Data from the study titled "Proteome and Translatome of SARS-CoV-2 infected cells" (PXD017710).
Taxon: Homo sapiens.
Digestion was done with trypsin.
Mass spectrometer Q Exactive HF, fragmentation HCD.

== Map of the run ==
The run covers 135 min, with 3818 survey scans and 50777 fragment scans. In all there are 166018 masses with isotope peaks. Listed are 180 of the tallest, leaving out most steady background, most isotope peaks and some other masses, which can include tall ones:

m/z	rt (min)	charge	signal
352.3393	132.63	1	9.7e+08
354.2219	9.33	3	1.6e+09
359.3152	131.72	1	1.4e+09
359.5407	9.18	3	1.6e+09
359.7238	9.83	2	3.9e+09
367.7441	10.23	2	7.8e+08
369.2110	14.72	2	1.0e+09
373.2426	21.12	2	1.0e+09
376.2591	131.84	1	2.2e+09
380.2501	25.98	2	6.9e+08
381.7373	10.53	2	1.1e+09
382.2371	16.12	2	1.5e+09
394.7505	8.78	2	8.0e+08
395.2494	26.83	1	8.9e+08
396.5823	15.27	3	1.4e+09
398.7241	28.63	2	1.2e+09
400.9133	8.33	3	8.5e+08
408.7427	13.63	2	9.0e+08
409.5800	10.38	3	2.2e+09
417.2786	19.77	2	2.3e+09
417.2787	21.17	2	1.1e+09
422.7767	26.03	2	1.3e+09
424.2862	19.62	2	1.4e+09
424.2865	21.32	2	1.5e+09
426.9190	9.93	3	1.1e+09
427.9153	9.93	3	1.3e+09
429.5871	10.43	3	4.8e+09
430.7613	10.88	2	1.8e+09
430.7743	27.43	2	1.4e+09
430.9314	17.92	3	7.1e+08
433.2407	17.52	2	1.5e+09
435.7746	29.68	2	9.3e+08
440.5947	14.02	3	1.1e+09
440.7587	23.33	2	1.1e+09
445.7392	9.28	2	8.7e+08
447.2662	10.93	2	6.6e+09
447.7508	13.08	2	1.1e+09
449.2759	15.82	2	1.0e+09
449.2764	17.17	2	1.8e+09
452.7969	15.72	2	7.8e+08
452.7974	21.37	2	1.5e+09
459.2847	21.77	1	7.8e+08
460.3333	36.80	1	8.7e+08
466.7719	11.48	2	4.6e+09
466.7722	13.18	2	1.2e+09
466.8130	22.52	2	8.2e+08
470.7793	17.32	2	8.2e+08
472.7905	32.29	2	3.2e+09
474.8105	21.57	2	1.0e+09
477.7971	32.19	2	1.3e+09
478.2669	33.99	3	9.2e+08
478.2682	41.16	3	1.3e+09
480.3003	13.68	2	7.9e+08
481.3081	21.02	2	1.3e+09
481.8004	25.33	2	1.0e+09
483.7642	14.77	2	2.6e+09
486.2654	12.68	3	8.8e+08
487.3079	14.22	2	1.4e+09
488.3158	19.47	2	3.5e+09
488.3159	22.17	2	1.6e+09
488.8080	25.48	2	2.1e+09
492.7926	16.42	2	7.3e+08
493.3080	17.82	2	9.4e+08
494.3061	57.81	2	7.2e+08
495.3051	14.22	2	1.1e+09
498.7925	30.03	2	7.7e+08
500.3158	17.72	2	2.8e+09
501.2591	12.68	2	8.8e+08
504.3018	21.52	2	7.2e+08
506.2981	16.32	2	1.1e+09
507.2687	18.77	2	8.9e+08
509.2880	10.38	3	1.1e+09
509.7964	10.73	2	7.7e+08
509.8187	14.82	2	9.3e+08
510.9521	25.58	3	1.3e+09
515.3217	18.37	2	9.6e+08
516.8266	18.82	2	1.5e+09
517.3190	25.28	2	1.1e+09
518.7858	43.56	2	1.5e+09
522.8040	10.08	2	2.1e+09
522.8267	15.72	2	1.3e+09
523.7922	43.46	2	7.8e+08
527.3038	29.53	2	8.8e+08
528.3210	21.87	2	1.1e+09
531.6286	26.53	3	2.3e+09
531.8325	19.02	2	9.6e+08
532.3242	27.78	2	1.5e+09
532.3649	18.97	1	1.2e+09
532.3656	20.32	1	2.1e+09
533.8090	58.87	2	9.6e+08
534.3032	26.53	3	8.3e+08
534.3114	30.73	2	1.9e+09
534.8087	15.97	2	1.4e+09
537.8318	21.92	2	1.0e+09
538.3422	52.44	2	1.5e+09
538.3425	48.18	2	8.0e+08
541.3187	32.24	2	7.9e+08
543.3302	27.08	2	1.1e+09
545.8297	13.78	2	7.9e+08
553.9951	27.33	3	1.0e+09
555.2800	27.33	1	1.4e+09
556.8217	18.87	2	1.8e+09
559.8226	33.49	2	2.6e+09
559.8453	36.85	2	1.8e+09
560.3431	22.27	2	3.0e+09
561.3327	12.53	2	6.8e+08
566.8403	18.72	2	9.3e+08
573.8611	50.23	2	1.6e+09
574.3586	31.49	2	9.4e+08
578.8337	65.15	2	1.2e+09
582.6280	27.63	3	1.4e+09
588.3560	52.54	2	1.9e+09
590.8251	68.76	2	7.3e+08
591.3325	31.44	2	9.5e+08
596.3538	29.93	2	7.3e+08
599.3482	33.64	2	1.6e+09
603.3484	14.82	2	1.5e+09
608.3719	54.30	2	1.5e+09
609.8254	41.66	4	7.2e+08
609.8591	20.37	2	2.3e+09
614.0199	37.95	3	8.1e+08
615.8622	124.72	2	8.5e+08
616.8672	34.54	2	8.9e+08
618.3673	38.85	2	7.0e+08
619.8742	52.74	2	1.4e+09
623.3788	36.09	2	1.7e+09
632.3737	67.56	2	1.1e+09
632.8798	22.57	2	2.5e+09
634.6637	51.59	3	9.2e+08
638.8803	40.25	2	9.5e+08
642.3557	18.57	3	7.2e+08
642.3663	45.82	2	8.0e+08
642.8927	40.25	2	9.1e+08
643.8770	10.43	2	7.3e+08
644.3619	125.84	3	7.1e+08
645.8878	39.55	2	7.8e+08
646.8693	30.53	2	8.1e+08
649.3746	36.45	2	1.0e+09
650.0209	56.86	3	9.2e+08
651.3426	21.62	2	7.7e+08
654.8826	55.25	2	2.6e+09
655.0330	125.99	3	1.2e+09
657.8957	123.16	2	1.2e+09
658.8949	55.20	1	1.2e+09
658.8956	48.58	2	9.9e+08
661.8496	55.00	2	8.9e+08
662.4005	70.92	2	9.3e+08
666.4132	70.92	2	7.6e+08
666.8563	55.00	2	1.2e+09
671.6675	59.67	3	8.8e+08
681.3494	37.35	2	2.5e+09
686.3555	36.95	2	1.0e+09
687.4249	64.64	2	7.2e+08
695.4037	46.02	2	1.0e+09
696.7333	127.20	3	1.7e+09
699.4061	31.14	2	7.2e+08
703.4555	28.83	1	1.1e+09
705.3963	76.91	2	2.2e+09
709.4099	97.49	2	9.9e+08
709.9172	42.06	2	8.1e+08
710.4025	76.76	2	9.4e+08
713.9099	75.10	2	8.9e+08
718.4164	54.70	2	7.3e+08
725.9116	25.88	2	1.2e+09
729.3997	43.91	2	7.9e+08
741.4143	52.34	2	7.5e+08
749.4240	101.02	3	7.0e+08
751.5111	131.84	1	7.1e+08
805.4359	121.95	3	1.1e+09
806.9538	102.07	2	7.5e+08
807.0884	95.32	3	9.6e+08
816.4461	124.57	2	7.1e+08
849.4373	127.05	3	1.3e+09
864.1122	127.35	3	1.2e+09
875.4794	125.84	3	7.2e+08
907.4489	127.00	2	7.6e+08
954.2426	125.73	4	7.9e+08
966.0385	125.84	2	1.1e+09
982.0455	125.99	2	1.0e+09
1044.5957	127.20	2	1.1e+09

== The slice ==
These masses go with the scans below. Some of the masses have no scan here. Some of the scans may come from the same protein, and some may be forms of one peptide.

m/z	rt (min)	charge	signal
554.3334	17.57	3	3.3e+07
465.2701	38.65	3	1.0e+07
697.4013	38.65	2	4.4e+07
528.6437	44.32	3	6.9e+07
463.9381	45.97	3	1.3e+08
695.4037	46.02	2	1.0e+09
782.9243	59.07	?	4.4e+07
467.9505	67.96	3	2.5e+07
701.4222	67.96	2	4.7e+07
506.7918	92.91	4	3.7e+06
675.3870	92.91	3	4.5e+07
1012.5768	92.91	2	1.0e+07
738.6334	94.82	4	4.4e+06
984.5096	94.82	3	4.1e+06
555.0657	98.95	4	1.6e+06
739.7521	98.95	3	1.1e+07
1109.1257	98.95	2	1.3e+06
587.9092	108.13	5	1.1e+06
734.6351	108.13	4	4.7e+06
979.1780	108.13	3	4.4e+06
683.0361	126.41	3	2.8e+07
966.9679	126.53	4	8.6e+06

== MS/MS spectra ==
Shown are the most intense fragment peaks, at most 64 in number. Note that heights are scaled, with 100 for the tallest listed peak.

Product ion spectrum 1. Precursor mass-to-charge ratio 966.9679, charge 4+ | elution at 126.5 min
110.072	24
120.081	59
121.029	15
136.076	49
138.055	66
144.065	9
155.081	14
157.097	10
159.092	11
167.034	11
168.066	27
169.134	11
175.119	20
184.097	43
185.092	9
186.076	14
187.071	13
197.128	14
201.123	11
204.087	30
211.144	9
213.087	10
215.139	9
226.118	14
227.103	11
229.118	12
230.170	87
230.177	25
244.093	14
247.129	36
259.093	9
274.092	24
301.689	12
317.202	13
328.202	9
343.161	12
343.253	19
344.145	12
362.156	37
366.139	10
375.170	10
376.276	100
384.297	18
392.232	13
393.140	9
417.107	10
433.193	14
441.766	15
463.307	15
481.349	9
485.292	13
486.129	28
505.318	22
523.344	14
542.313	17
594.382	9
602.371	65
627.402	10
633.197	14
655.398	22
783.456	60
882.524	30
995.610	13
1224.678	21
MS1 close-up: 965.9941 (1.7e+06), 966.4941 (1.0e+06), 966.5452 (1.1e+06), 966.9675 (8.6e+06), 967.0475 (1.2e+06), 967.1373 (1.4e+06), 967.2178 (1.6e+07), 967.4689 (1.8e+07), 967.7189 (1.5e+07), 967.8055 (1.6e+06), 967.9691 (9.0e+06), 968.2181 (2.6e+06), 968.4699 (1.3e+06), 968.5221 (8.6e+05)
Match: none found

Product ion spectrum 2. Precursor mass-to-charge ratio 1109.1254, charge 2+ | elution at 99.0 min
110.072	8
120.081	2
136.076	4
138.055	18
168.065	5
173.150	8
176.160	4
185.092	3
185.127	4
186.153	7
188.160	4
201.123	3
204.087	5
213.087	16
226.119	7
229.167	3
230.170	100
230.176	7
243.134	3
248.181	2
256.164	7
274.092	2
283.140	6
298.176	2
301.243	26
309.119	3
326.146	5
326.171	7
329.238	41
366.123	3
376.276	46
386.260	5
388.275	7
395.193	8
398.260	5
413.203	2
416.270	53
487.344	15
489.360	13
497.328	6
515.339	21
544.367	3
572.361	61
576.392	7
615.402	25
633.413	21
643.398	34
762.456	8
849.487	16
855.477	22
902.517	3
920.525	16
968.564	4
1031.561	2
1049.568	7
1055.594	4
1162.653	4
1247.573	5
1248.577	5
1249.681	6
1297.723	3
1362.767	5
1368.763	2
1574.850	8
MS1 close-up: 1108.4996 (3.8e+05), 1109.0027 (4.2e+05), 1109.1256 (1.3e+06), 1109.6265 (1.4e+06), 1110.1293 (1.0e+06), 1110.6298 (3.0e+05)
Match: (tmt)-VSVGAPDLSLEASEGSIK(tmt)
Est. probability: 0.99
Identified fragments:
* 185.092 = int(PD-CO)
* 201.123 = int(LS)
* 213.087 = int(PD)
* 226.119 = int(GAP)
* 230.170 = tag ion
* 243.134 = int(LE)
* 301.243 = a1
* 326.171 = int(PDL)
* 329.238 = b1
* 376.276 = y1
* 388.275 = a2
* 398.260 = b2-H2O
* 413.203 = int(PDLS)
* 416.270 = b2
* 487.344 = a3
* 489.360 = y2
* 497.328 = b3-H2O
* 515.339 = b3
* 544.367 = a4
* 572.361 = b4
* 576.392 = y3
* 615.402 = y4-H2O
* 633.413 = y4
* 643.398 = b5
* 762.456 = y5
* 849.487 = y6
* 855.477 = b7
* 902.517 = y7-H2O
* 920.525 = y7
* 968.564 = b8
* 1031.561 = y8-H2O
* 1049.568 = y8
* 1055.594 = b9
* 1162.653 = y9
* 1249.681 = y10
* 1297.723 = b11
* 1362.767 = y11
* 1368.763 = b12
* 1574.850 = y13

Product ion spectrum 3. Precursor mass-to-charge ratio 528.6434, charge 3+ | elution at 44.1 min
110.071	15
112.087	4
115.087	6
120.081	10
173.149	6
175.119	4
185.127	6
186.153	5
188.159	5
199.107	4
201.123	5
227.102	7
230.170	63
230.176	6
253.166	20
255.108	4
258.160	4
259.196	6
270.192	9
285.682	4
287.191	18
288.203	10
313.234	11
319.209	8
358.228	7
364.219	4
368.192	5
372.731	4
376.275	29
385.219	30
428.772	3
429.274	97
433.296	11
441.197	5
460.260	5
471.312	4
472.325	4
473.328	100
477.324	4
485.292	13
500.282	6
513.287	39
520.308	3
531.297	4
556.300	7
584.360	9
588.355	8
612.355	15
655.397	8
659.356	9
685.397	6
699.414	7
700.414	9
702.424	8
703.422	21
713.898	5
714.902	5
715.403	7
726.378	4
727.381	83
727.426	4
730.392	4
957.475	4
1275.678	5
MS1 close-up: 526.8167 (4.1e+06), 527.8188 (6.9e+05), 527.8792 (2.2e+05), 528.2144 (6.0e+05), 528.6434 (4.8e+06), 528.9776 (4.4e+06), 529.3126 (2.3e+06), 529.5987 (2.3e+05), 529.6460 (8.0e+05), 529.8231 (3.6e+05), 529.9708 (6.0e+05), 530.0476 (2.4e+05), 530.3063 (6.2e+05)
Match: (tmt)-GPEVDIRDPK(tmt)
Est. probability: 0.99
Identified fragments:
* 112.087 = immonium R-NH3
* 199.107 = int(PE-CO)
* 227.102 = int(PE)
* 230.170 = tag ion
* 259.196 = a1
* 270.192 = int(IR)
* 287.191 = b1
* 364.219 = y4-NH3 2+
* 372.731 = y4 2+
* 376.275 = y1
* 385.219 = int(DIR)
* 429.274 = y5 2+
* 441.197 = int(PEVD)
* 473.328 = y2
* 485.292 = a3
* 513.287 = b3
* 556.300 = b8 2+
* 584.360 = a4
* 588.355 = y3
* 612.355 = b4
* 727.381 = b5
* 727.426 = y4-NH3

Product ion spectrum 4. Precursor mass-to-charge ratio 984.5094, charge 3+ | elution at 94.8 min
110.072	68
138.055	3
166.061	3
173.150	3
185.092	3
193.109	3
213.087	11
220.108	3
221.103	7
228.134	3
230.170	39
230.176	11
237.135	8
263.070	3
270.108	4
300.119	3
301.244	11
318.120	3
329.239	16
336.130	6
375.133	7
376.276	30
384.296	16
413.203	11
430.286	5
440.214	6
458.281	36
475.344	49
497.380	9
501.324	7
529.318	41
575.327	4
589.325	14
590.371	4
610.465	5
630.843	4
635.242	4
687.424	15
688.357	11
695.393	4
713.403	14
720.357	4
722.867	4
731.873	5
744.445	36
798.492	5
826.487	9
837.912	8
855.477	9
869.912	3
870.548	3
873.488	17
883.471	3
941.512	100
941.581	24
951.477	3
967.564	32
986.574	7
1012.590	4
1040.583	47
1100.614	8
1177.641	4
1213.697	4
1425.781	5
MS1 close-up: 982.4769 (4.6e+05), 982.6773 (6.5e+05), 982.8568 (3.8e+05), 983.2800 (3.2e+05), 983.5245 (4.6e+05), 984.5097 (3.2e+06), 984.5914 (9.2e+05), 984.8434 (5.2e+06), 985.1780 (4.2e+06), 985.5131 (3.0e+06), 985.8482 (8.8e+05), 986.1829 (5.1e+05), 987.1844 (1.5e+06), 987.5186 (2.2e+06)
Match: (tmt)-VEAPSLDVHM(ox)DSPDINIEGPDVK(tmt)
Est. probability: 0.99
Identified fragments:
* 110.072 = immonium H
* 185.092 = int(PS)
* 213.087 = int(PD)
* 228.134 = int(IN)
* 230.170 = tag ion
* 237.135 = int(VH)
* 263.070 = int(M(ox)D)
* 270.108 = int(GPD)
* 300.119 = int(DSP)
* 301.244 = a1
* 329.239 = b1
* 376.276 = y1
* 413.203 = int(PSLD)
* 430.286 = a2
* 440.214 = int(PDIN)
* 458.281 = b2
* 475.344 = y2
* 501.324 = a3
* 529.318 = b3
* 589.325 = b9 2+
* 590.371 = y3
* 687.424 = y4
* 695.393 = b5-H2O
* 713.403 = b5
* 720.357 = b11 2+
* 744.445 = y5
* 798.492 = a6
* 826.487 = b6
* 855.477 = y6-H2O
* 869.912 = b14 2+
* 873.488 = y6
* 941.512 = b7
* 986.574 = y7
* 1012.590 = a8
* 1040.583 = b8
* 1100.614 = y8
* 1177.641 = b9
* 1213.697 = y9
* 1425.781 = y11

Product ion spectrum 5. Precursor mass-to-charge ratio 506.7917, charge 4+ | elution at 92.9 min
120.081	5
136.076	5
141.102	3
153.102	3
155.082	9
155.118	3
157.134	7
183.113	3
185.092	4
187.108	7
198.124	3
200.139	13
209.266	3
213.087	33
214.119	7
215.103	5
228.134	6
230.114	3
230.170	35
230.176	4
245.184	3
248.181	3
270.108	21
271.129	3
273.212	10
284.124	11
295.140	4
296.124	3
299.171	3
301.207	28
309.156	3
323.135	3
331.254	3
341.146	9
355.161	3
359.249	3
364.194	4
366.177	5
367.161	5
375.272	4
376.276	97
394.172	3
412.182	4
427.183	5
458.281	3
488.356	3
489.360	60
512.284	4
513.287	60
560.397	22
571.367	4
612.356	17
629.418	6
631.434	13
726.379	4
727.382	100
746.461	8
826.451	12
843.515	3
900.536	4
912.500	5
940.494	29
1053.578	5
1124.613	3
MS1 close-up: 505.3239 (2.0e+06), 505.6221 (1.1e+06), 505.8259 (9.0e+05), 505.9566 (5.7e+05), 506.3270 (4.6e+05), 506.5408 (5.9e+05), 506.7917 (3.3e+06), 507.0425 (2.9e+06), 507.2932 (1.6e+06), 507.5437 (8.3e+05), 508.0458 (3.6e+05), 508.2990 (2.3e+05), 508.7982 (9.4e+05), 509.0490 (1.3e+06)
Match: (tmt)-APDVDVNIAGPDAALK(tmt)
Est. probability: 0.99
Identified fragments:
* 155.082 = int(GP)
* 185.092 = int(PD-CO)
* 187.108 = int(DV-CO)
* 200.139 = int(NI-CO)
* 213.087 = int(PD)
* 214.119 = int(VN)
* 215.103 = int(DV)
* 228.134 = int(NI)
* 230.170 = tag ion
* 245.184 = y2 2+
* 270.108 = int(GPD)
* 273.212 = a1
* 284.124 = int(PDA)
* 299.171 = int(NIA)
* 301.207 = b1
* 341.146 = int(AGPD)
* 355.161 = int(PDAA)
* 359.249 = y1-NH3
* 376.276 = y1
* 427.183 = int(PDVD)
* 489.360 = y2
* 513.287 = b3
* 560.397 = y3
* 612.356 = b4
* 631.434 = y4
* 727.382 = b5
* 746.461 = y5
* 826.451 = b6
* 843.515 = y6
* 900.536 = y7
* 912.500 = a7
* 940.494 = b7
* 1053.578 = b8
* 1124.613 = b9

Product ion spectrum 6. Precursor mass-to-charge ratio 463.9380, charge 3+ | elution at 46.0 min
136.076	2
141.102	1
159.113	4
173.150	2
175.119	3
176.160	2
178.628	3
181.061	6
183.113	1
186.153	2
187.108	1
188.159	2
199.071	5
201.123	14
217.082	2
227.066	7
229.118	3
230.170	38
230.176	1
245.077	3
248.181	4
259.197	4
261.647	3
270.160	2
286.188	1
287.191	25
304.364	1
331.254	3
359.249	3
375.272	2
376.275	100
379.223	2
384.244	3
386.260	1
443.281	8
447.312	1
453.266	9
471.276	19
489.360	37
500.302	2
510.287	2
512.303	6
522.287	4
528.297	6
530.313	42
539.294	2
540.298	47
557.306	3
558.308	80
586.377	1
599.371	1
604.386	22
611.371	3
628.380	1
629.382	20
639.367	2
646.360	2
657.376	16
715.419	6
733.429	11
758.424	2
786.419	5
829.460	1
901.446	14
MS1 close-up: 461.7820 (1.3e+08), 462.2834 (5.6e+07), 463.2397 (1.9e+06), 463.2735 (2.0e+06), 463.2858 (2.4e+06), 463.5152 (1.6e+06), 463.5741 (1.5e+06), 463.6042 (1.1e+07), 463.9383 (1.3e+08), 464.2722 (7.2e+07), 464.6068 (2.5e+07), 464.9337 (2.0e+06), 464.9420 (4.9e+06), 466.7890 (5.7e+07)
Match: (tmt)-GPSSVEDIK(tmt)
Est. probability: 0.99
Identified fragments:
* 159.113 = int(SV-CO)
* 187.108 = int(SV)
* 201.123 = int(VE-CO)
* 217.082 = int(ED-CO)
* 227.066 = int(ED-H2O)
* 229.118 = int(VE)
* 230.170 = tag ion
* 245.077 = int(ED)
* 259.197 = a1
* 287.191 = b1
* 359.249 = y1-NH3
* 376.275 = y1
* 384.244 = b2
* 443.281 = a3
* 453.266 = b3-H2O
* 471.276 = b3
* 489.360 = y2
* 530.313 = a4
* 540.298 = b4-H2O
* 558.308 = b4
* 586.377 = y3-H2O
* 604.386 = y3
* 629.382 = a5
* 639.367 = b5-H2O
* 657.376 = b5
* 715.419 = y4-H2O
* 733.429 = y4
* 758.424 = a6
* 786.419 = b6
* 901.446 = b7

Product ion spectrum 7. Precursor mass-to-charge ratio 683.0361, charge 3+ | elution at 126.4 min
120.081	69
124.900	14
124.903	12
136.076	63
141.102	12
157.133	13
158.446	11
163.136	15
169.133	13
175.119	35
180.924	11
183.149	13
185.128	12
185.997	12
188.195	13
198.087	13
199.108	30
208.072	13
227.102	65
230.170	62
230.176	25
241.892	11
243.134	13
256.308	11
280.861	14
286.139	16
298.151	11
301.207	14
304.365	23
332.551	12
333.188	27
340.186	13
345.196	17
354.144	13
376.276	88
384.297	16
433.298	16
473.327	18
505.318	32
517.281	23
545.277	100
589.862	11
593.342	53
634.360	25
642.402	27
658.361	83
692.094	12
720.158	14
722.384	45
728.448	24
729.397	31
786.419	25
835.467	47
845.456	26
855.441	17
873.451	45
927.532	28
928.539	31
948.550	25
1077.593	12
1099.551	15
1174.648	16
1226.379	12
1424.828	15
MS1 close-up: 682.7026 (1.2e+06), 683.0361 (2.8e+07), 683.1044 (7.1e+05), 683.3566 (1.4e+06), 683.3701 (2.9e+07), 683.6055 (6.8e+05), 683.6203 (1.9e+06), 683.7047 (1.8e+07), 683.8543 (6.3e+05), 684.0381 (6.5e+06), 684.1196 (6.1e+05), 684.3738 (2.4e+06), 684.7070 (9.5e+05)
Match: (tmt)-DAELAGSPELLEFLGTR
Est. probability: 0.99
Identified fragments:
* 120.081 = immonium F
* 157.133 = int(LA-CO)
* 175.119 = y1
* 185.128 = int(LA)
* 199.108 = int(PE-CO)
* 227.102 = int(PE)
* 230.170 = tag ion
* 243.134 = int(EL)
* 333.188 = y3
* 340.186 = int(PEL)
* 345.196 = b1
* 517.281 = a3
* 545.277 = b3
* 593.342 = y5
* 658.361 = b4
* 722.384 = y6
* 729.397 = b5
* 786.419 = b6
* 835.467 = y7
* 845.456 = a7
* 855.441 = b7-H2O
* 873.451 = b7
* 948.550 = y8
* 1077.593 = y9
* 1099.551 = b9
* 1174.648 = y10

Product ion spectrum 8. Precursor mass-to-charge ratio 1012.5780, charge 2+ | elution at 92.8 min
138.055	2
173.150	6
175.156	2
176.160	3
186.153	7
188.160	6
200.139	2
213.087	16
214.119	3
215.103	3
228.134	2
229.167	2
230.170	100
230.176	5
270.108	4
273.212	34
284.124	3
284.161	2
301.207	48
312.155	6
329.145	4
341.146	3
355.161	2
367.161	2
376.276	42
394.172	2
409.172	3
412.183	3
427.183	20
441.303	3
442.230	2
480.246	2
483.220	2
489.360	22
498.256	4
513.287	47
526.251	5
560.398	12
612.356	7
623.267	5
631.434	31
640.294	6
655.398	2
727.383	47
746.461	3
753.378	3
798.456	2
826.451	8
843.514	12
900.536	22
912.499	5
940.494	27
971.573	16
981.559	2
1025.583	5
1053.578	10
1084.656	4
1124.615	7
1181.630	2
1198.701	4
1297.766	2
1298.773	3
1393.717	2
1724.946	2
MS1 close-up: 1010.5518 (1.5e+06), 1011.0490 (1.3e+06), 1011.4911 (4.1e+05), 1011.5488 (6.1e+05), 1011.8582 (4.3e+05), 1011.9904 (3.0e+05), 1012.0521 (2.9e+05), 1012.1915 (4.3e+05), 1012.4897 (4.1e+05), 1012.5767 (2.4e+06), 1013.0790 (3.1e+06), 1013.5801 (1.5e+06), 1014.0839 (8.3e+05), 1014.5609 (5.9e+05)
Same neutral mass as scan 5, at another charge and at about the same time. Recurring here: that scan's b9, y1, y2, y3, y4, y5, y6 and y7.
Match: (tmt)-APDVDVNIAGPDAALK(tmt)
Est. probability: 0.99
Identified fragments:
* 200.139 = int(NI-CO)
* 213.087 = int(PD)
* 214.119 = int(VN)
* 215.103 = int(DV)
* 228.134 = int(NI)
* 230.170 = tag ion
* 270.108 = int(GPD)
* 273.212 = a1
* 284.124 = int(PDA)
* 301.207 = b1
* 312.155 = int(PDV)
* 329.145 = int(DVN)
* 341.146 = int(AGPD)
* 355.161 = int(PDAA)
* 376.276 = y1
* 427.183 = int(PDVD)
* 442.230 = int(DVNI)
* 489.360 = y2
* 513.287 = b3
* 526.251 = int(PDVDV)
* 560.398 = y3
* 612.356 = b4
* 631.434 = y4
* 640.294 = int(PDVDVN)
* 727.383 = b5
* 746.461 = y5
* 798.456 = a6
* 826.451 = b6
* 843.514 = y6
* 900.536 = y7
* 912.499 = a7
* 940.494 = b7
* 971.573 = y8
* 1025.583 = a8
* 1053.578 = b8
* 1084.656 = y9
* 1124.615 = b9
* 1181.630 = b10
* 1198.701 = y10
* 1297.766 = y11
* 1298.773 = y11 13C
* 1393.717 = b12

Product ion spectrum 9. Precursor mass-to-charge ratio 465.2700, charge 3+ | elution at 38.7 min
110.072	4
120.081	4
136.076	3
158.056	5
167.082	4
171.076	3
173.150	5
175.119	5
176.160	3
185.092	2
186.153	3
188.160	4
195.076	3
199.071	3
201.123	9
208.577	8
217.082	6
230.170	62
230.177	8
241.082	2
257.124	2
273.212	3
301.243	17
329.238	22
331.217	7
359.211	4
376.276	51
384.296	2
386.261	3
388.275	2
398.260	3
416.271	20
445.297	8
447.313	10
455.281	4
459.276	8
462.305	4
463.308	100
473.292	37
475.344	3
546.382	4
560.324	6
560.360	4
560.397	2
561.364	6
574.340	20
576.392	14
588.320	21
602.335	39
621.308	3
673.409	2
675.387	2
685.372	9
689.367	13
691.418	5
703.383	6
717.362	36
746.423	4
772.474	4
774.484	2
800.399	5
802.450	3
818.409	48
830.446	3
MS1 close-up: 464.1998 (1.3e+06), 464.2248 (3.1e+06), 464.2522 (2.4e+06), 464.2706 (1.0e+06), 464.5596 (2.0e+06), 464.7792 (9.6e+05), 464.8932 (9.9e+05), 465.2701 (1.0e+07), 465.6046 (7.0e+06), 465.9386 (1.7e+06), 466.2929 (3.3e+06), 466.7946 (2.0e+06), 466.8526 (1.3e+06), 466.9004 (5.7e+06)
Match: (tmt)-VSGETDLSK(tmt)
Est. probability: 0.99
Identified fragments:
* 199.071 = int(TD-H2O)
* 201.123 = int(LS)
* 217.082 = int(TD)
* 230.170 = tag ion
* 301.243 = a1
* 329.238 = b1
* 376.276 = y1
* 388.275 = a2
* 398.260 = b2-H2O
* 416.271 = b2
* 445.297 = a3
* 455.281 = b3-H2O
* 463.308 = y2
* 473.292 = b3
* 574.340 = a4
* 576.392 = y3
* 602.335 = b4
* 673.409 = y4-H2O
* 675.387 = a5
* 685.372 = b5-H2O
* 691.418 = y4
* 703.383 = b5
* 800.399 = b6-H2O
* 818.409 = b6

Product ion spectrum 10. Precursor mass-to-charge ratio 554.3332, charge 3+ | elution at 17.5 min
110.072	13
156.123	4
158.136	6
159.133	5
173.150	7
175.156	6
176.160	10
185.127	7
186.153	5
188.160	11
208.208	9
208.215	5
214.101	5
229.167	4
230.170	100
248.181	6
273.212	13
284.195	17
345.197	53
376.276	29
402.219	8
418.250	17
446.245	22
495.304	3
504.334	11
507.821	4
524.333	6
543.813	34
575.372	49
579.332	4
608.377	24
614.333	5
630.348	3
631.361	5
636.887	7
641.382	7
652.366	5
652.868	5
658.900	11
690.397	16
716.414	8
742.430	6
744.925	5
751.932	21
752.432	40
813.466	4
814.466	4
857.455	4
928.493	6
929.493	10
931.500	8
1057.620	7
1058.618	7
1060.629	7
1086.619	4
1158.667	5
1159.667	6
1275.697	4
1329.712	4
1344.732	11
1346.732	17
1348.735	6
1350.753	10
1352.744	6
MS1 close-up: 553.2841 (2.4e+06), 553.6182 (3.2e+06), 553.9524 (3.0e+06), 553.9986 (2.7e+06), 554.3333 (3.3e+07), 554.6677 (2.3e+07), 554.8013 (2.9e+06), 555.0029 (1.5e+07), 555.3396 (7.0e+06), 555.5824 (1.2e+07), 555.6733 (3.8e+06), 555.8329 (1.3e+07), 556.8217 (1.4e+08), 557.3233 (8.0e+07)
Match: (tmt)-DTPAK(tmt)N(deam)AQK(tmt)
Est. probability: 0.99
Identified fragments:
* 230.170 = tag ion
* 345.197 = b1
* 376.276 = y1
* 418.250 = a2
* 446.245 = b2
* 504.334 = y2
* 524.333 = y5 2+
* 543.813 = b6 2+
* 575.372 = y3
* 579.332 = b7 2+
* 608.377 = y7 2+
* 614.333 = b4
* 641.382 = int(PAK(tmt)N(deam))
* 658.900 = y8 2+
* 690.397 = y4
* 1058.618 = a6
* 1086.619 = b6

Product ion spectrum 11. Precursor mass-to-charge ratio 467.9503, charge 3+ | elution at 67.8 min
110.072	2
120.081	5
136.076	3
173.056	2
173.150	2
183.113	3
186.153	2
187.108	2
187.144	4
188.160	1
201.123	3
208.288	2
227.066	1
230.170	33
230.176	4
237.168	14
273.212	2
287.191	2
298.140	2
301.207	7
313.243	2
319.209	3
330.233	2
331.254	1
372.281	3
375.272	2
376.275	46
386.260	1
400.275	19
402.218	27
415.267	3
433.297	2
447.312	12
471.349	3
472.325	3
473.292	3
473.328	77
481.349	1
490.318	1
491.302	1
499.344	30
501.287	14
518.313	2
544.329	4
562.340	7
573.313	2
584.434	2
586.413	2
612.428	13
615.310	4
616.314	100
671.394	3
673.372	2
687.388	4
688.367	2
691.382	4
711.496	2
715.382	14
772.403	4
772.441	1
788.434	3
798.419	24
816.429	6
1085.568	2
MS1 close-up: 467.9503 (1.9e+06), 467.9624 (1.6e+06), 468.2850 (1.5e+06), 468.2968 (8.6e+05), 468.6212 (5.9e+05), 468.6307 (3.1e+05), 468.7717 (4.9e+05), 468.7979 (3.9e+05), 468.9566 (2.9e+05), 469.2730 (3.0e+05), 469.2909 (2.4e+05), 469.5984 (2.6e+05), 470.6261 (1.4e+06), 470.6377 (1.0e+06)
Match: (tmt)-GDVDVTLPK(tmt)
Est. probability: 0.98
Identified fragments:
* 183.113 = int(VT-H2O)
* 201.123 = int(VT)
* 230.170 = tag ion
* 237.168 = y2 2+
* 287.191 = b1
* 376.275 = y1
* 402.218 = b2
* 473.292 = a3
* 473.328 = y2
* 501.287 = b3
* 586.413 = y3
* 616.314 = b4
* 687.388 = a5
* 715.382 = b5
* 788.434 = a6
* 798.419 = b6-H2O
* 816.429 = b6

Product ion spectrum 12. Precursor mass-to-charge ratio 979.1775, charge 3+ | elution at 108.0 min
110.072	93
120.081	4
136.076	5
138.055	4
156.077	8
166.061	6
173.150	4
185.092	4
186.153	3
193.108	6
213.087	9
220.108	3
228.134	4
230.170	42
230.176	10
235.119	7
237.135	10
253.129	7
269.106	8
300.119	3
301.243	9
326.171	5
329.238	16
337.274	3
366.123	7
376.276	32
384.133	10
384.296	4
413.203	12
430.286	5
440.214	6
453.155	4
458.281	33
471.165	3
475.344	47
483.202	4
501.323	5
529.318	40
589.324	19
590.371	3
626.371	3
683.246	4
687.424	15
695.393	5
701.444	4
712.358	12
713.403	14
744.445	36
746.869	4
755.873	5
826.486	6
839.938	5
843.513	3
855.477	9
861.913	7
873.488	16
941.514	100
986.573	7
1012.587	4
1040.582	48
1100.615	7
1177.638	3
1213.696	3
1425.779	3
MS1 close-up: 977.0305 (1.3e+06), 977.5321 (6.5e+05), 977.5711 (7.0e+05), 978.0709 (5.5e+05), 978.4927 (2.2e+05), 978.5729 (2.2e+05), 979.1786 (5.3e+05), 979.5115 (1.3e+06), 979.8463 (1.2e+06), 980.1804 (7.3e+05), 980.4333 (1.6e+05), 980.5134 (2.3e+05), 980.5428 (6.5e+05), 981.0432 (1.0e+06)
Against scan 4, this peptide measures about 16.00 Da lighter. The peaks in common include scan 4's y3, y4, y5, y6, y7, y8, y9 and y11. Shifted by that mass, divided by the ion's charge: that scan's b11 2+ to 712.358, b14 2+ to 861.913.
Match: (tmt)-VEAPSLDVHMDSPDINIEGPDVK(tmt)
Est. probability: 0.99
Identified fragments:
* 110.072 = immonium H
* 185.092 = int(PS)
* 213.087 = int(PD)
* 228.134 = int(IN)
* 230.170 = tag ion
* 237.135 = int(VH)
* 269.106 = int(HM)
* 300.119 = int(DSP)
* 301.243 = a1
* 326.171 = int(PDI)
* 329.238 = b1
* 376.276 = y1
* 384.133 = int(HMD)
* 413.203 = int(PSLD)
* 430.286 = a2
* 440.214 = int(PDIN)
* 458.281 = b2
* 471.165 = int(HMDS)
* 475.344 = y2
* 483.202 = int(DVHM)
* 501.323 = a3
* 529.318 = b3
* 589.324 = b9 2+
* 590.371 = y3
* 626.371 = b4
* 687.424 = y4
* 695.393 = b5-H2O
* 712.358 = b11 2+
* 713.403 = b5
* 744.445 = y5
* 746.869 = b12-H2O 2+
* 755.873 = b12 2+
* 826.486 = b6
* 855.477 = y6-H2O
* 861.913 = b14 2+
* 873.488 = y6
* 941.514 = b7
* 986.573 = y7
* 1012.587 = a8
* 1040.582 = b8
* 1100.615 = y8
* 1177.638 = b9
* 1213.696 = y9
* 1425.779 = y11

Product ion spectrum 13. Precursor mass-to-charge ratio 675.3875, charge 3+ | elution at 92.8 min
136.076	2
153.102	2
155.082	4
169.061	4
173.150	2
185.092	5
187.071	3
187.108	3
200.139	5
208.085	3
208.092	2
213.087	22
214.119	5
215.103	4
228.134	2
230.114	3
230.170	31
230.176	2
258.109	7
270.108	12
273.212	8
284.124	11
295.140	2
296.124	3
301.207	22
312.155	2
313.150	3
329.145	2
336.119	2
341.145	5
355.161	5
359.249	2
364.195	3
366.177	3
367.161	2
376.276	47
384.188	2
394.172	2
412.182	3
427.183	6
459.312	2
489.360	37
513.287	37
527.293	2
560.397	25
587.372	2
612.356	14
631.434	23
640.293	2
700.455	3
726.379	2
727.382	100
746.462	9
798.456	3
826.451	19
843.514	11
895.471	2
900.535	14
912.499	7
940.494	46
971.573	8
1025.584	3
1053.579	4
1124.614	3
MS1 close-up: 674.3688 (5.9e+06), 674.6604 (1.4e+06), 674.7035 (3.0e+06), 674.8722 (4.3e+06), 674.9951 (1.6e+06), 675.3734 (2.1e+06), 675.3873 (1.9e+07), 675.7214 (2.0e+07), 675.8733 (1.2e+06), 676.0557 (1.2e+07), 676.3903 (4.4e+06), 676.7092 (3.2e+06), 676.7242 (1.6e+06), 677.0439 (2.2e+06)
The same neutral mass as scan 8, in a different charge state and at about the same time. Shared peaks include scan 8's y1, y2, y3, y4, y5, y6, y7 and y8.
Match: (tmt)-APDVDVNIAGPDAALK(tmt)
Est. probability: 0.99
Identified fragments:
* 155.082 = int(GP)
* 185.092 = int(PD-CO)
* 187.071 = int(DA)
* 187.108 = int(DV-CO)
* 200.139 = int(NI-CO)
* 213.087 = int(PD)
* 214.119 = int(VN)
* 215.103 = int(DV)
* 228.134 = int(NI)
* 230.170 = tag ion
* 258.109 = int(DAA)
* 270.108 = int(GPD)
* 273.212 = a1
* 284.124 = int(PDA)
* 301.207 = b1
* 312.155 = int(PDV)
* 329.145 = int(DVN)
* 341.145 = int(AGPD)
* 355.161 = int(PDAA)
* 359.249 = y1-NH3
* 376.276 = y1
* 427.183 = int(PDVD)
* 489.360 = y2
* 513.287 = b3
* 560.397 = y3
* 612.356 = b4
* 631.434 = y4
* 640.293 = int(PDVDVN)
* 727.382 = b5
* 746.462 = y5
* 798.456 = a6
* 826.451 = b6
* 843.514 = y6
* 900.535 = y7
* 912.499 = a7
* 940.494 = b7
* 971.573 = y8
* 1025.584 = a8
* 1053.579 = b8
* 1124.614 = b9

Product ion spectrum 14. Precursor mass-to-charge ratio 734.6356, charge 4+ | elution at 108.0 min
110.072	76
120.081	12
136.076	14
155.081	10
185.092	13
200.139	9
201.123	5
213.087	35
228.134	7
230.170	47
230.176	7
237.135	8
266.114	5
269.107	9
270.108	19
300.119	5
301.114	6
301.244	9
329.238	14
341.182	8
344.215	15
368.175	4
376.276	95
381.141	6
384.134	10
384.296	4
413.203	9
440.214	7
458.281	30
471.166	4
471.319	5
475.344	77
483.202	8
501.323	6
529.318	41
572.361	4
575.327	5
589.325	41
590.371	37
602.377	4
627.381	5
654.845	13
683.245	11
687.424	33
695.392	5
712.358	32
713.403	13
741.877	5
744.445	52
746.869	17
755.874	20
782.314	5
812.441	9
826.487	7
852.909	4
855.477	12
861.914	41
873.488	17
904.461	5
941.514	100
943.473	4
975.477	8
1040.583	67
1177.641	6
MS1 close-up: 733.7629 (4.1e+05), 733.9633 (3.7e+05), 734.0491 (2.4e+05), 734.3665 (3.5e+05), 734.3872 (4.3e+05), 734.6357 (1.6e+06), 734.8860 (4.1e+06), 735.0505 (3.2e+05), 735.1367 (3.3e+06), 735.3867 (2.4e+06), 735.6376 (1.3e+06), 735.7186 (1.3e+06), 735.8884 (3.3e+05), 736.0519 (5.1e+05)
Same neutral mass as scan 12, at another charge and at about the same time. Recurring here: scan 12's b12 2+, b14 2+, y1, y2, y3, y4, y5 and y6.
Match: (tmt)-VEAPSLDVHMDSPDINIEGPDVK(tmt)
Est. probability: 0.99
Identified fragments:
* 110.072 = immonium H
* 155.081 = int(GP)
* 185.092 = int(PS)
* 200.139 = int(IN-CO)
* 201.123 = int(SL)
* 213.087 = int(PD)
* 228.134 = int(IN)
* 230.170 = tag ion
* 237.135 = int(VH)
* 269.107 = int(HM)
* 270.108 = int(GPD)
* 300.119 = int(DSP)
* 301.244 = a1
* 329.238 = b1
* 344.215 = y4 2+
* 368.175 = int(VHM)
* 376.276 = y1
* 384.134 = int(HMD)
* 413.203 = int(PSLD)
* 440.214 = int(PDIN)
* 458.281 = b2
* 471.166 = int(HMDS)
* 475.344 = y2
* 483.202 = int(DVHM)
* 501.323 = a3
* 529.318 = b3
* 572.361 = y3-H2O
* 589.325 = b9 2+
* 590.371 = y3
* 654.845 = b10 2+
* 687.424 = y4
* 695.392 = b5-H2O
* 712.358 = b11 2+
* 713.403 = b5
* 744.445 = y5
* 746.869 = b12-H2O 2+
* 755.874 = b12 2+
* 826.487 = b6
* 852.909 = b14-H2O 2+
* 855.477 = y6-H2O
* 861.914 = b14 2+
* 873.488 = y6
* 941.514 = b7
* 975.477 = b16 2+
* 1040.583 = b8
* 1177.641 = b9

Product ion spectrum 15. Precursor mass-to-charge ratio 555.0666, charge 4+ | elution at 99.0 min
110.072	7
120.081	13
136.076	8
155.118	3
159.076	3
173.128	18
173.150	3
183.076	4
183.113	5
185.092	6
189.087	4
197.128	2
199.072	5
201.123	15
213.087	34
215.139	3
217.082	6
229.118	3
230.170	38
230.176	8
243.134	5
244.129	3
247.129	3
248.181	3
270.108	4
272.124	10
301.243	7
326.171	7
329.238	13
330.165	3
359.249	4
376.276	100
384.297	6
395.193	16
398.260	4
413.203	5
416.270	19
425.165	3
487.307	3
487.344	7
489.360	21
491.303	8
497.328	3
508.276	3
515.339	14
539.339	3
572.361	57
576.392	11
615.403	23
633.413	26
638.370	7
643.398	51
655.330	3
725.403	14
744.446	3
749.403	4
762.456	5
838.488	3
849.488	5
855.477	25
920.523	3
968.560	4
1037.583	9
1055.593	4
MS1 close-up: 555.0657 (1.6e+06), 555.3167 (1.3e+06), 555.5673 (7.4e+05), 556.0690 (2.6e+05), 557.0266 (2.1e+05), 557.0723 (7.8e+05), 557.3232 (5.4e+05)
Same neutral mass as scan 2, in a different charge state and at about the same time. Shared peaks include scan 2's b9, y1, y2, y3, y4, y5, y6 and y7.
Match: (tmt)-VSVGAPDLSLEASEGSIK(tmt)
Est. probability: 0.99
Identified fragments:
* 159.076 = int(AS)
* 173.128 = int(LS-CO)
* 183.113 = int(LS-H2O)
* 185.092 = int(PD-CO)
* 189.087 = int(SE-CO)
* 199.072 = int(SE-H2O)
* 201.123 = int(LS)
* 213.087 = int(PD)
* 215.139 = int(LE-CO)
* 217.082 = int(SE)
* 229.118 = int(DL)
* 230.170 = tag ion
* 243.134 = int(LE)
* 244.129 = int(SVG)
* 301.243 = a1
* 326.171 = int(PDL)
* 329.238 = b1
* 330.165 = int(SLE)
* 359.249 = y1-NH3
* 376.276 = y1
* 398.260 = b2-H2O
* 413.203 = int(PDLS)
* 416.270 = b2
* 487.344 = a3
* 489.360 = y2
* 497.328 = b3-H2O
* 515.339 = b3
* 572.361 = b4
* 576.392 = y3
* 615.403 = y4-H2O
* 633.413 = y4
* 643.398 = b5
* 655.330 = int(PDLSLE)
* 744.446 = y5-H2O
* 762.456 = y5
* 849.488 = y6
* 855.477 = b7
* 920.523 = y7
* 968.560 = b8
* 1037.583 = b9-H2O
* 1055.593 = b9

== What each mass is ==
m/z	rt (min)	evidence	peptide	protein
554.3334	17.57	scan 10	(tmt)-DTPAK(tmt)N(deam)AQK(tmt)	NPM1
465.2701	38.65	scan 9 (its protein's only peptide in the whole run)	(tmt)-VSGETDLSK(tmt)	IMPA2 (rests on one peptide)
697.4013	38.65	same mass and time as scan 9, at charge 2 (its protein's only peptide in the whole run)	(tmt)-VSGETDLSK(tmt)	IMPA2 (rests on one peptide)
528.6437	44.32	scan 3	(tmt)-GPEVDIRDPK(tmt)	AHNAK
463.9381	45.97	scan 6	(tmt)-GPSSVEDIK(tmt)	NPM1
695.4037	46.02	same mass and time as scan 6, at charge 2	(tmt)-GPSSVEDIK(tmt)	NPM1
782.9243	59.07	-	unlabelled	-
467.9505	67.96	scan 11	(tmt)-GDVDVTLPK(tmt)	AHNAK
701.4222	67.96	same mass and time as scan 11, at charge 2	(tmt)-GDVDVTLPK(tmt)	AHNAK
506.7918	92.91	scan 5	(tmt)-APDVDVNIAGPDAALK(tmt)	AHNAK
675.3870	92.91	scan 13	(tmt)-APDVDVNIAGPDAALK(tmt)	AHNAK
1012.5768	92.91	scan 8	(tmt)-APDVDVNIAGPDAALK(tmt)	AHNAK
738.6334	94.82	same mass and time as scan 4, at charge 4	(tmt)-VEAPSLDVHM(ox)DSPDINIEGPDVK(tmt)	AHNAK
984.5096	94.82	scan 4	(tmt)-VEAPSLDVHM(ox)DSPDINIEGPDVK(tmt)	AHNAK
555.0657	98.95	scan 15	(tmt)-VSVGAPDLSLEASEGSIK(tmt)	AHNAK
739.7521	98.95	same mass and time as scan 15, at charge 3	(tmt)-VSVGAPDLSLEASEGSIK(tmt)	AHNAK
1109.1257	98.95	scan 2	(tmt)-VSVGAPDLSLEASEGSIK(tmt)	AHNAK
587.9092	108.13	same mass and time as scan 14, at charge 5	(tmt)-VEAPSLDVHMDSPDINIEGPDVK(tmt)	AHNAK
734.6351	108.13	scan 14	(tmt)-VEAPSLDVHMDSPDINIEGPDVK(tmt)	AHNAK
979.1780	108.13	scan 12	(tmt)-VEAPSLDVHMDSPDINIEGPDVK(tmt)	AHNAK
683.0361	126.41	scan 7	(tmt)-DAELAGSPELLEFLGTR	HS1BP3
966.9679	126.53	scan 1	unlabelled	-

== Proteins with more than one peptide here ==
- Scans 2, 3, 4, 5, 8, 11, 12, 13, 14 and 15: 5 peptides of Neuroblast differentiation-associated protein AHNAK (AHNAK, Q09666). These scans cover residues 4624-4633, 4737-4745, 4949-4971, 5057-5072 and 5385-5402 of its 5890 residues.
- Scans 6 and 10: 2 peptides of Nucleophosmin (NPM1, P06748). These scans cover residues 198-206 and 240-248 of its 294 residues.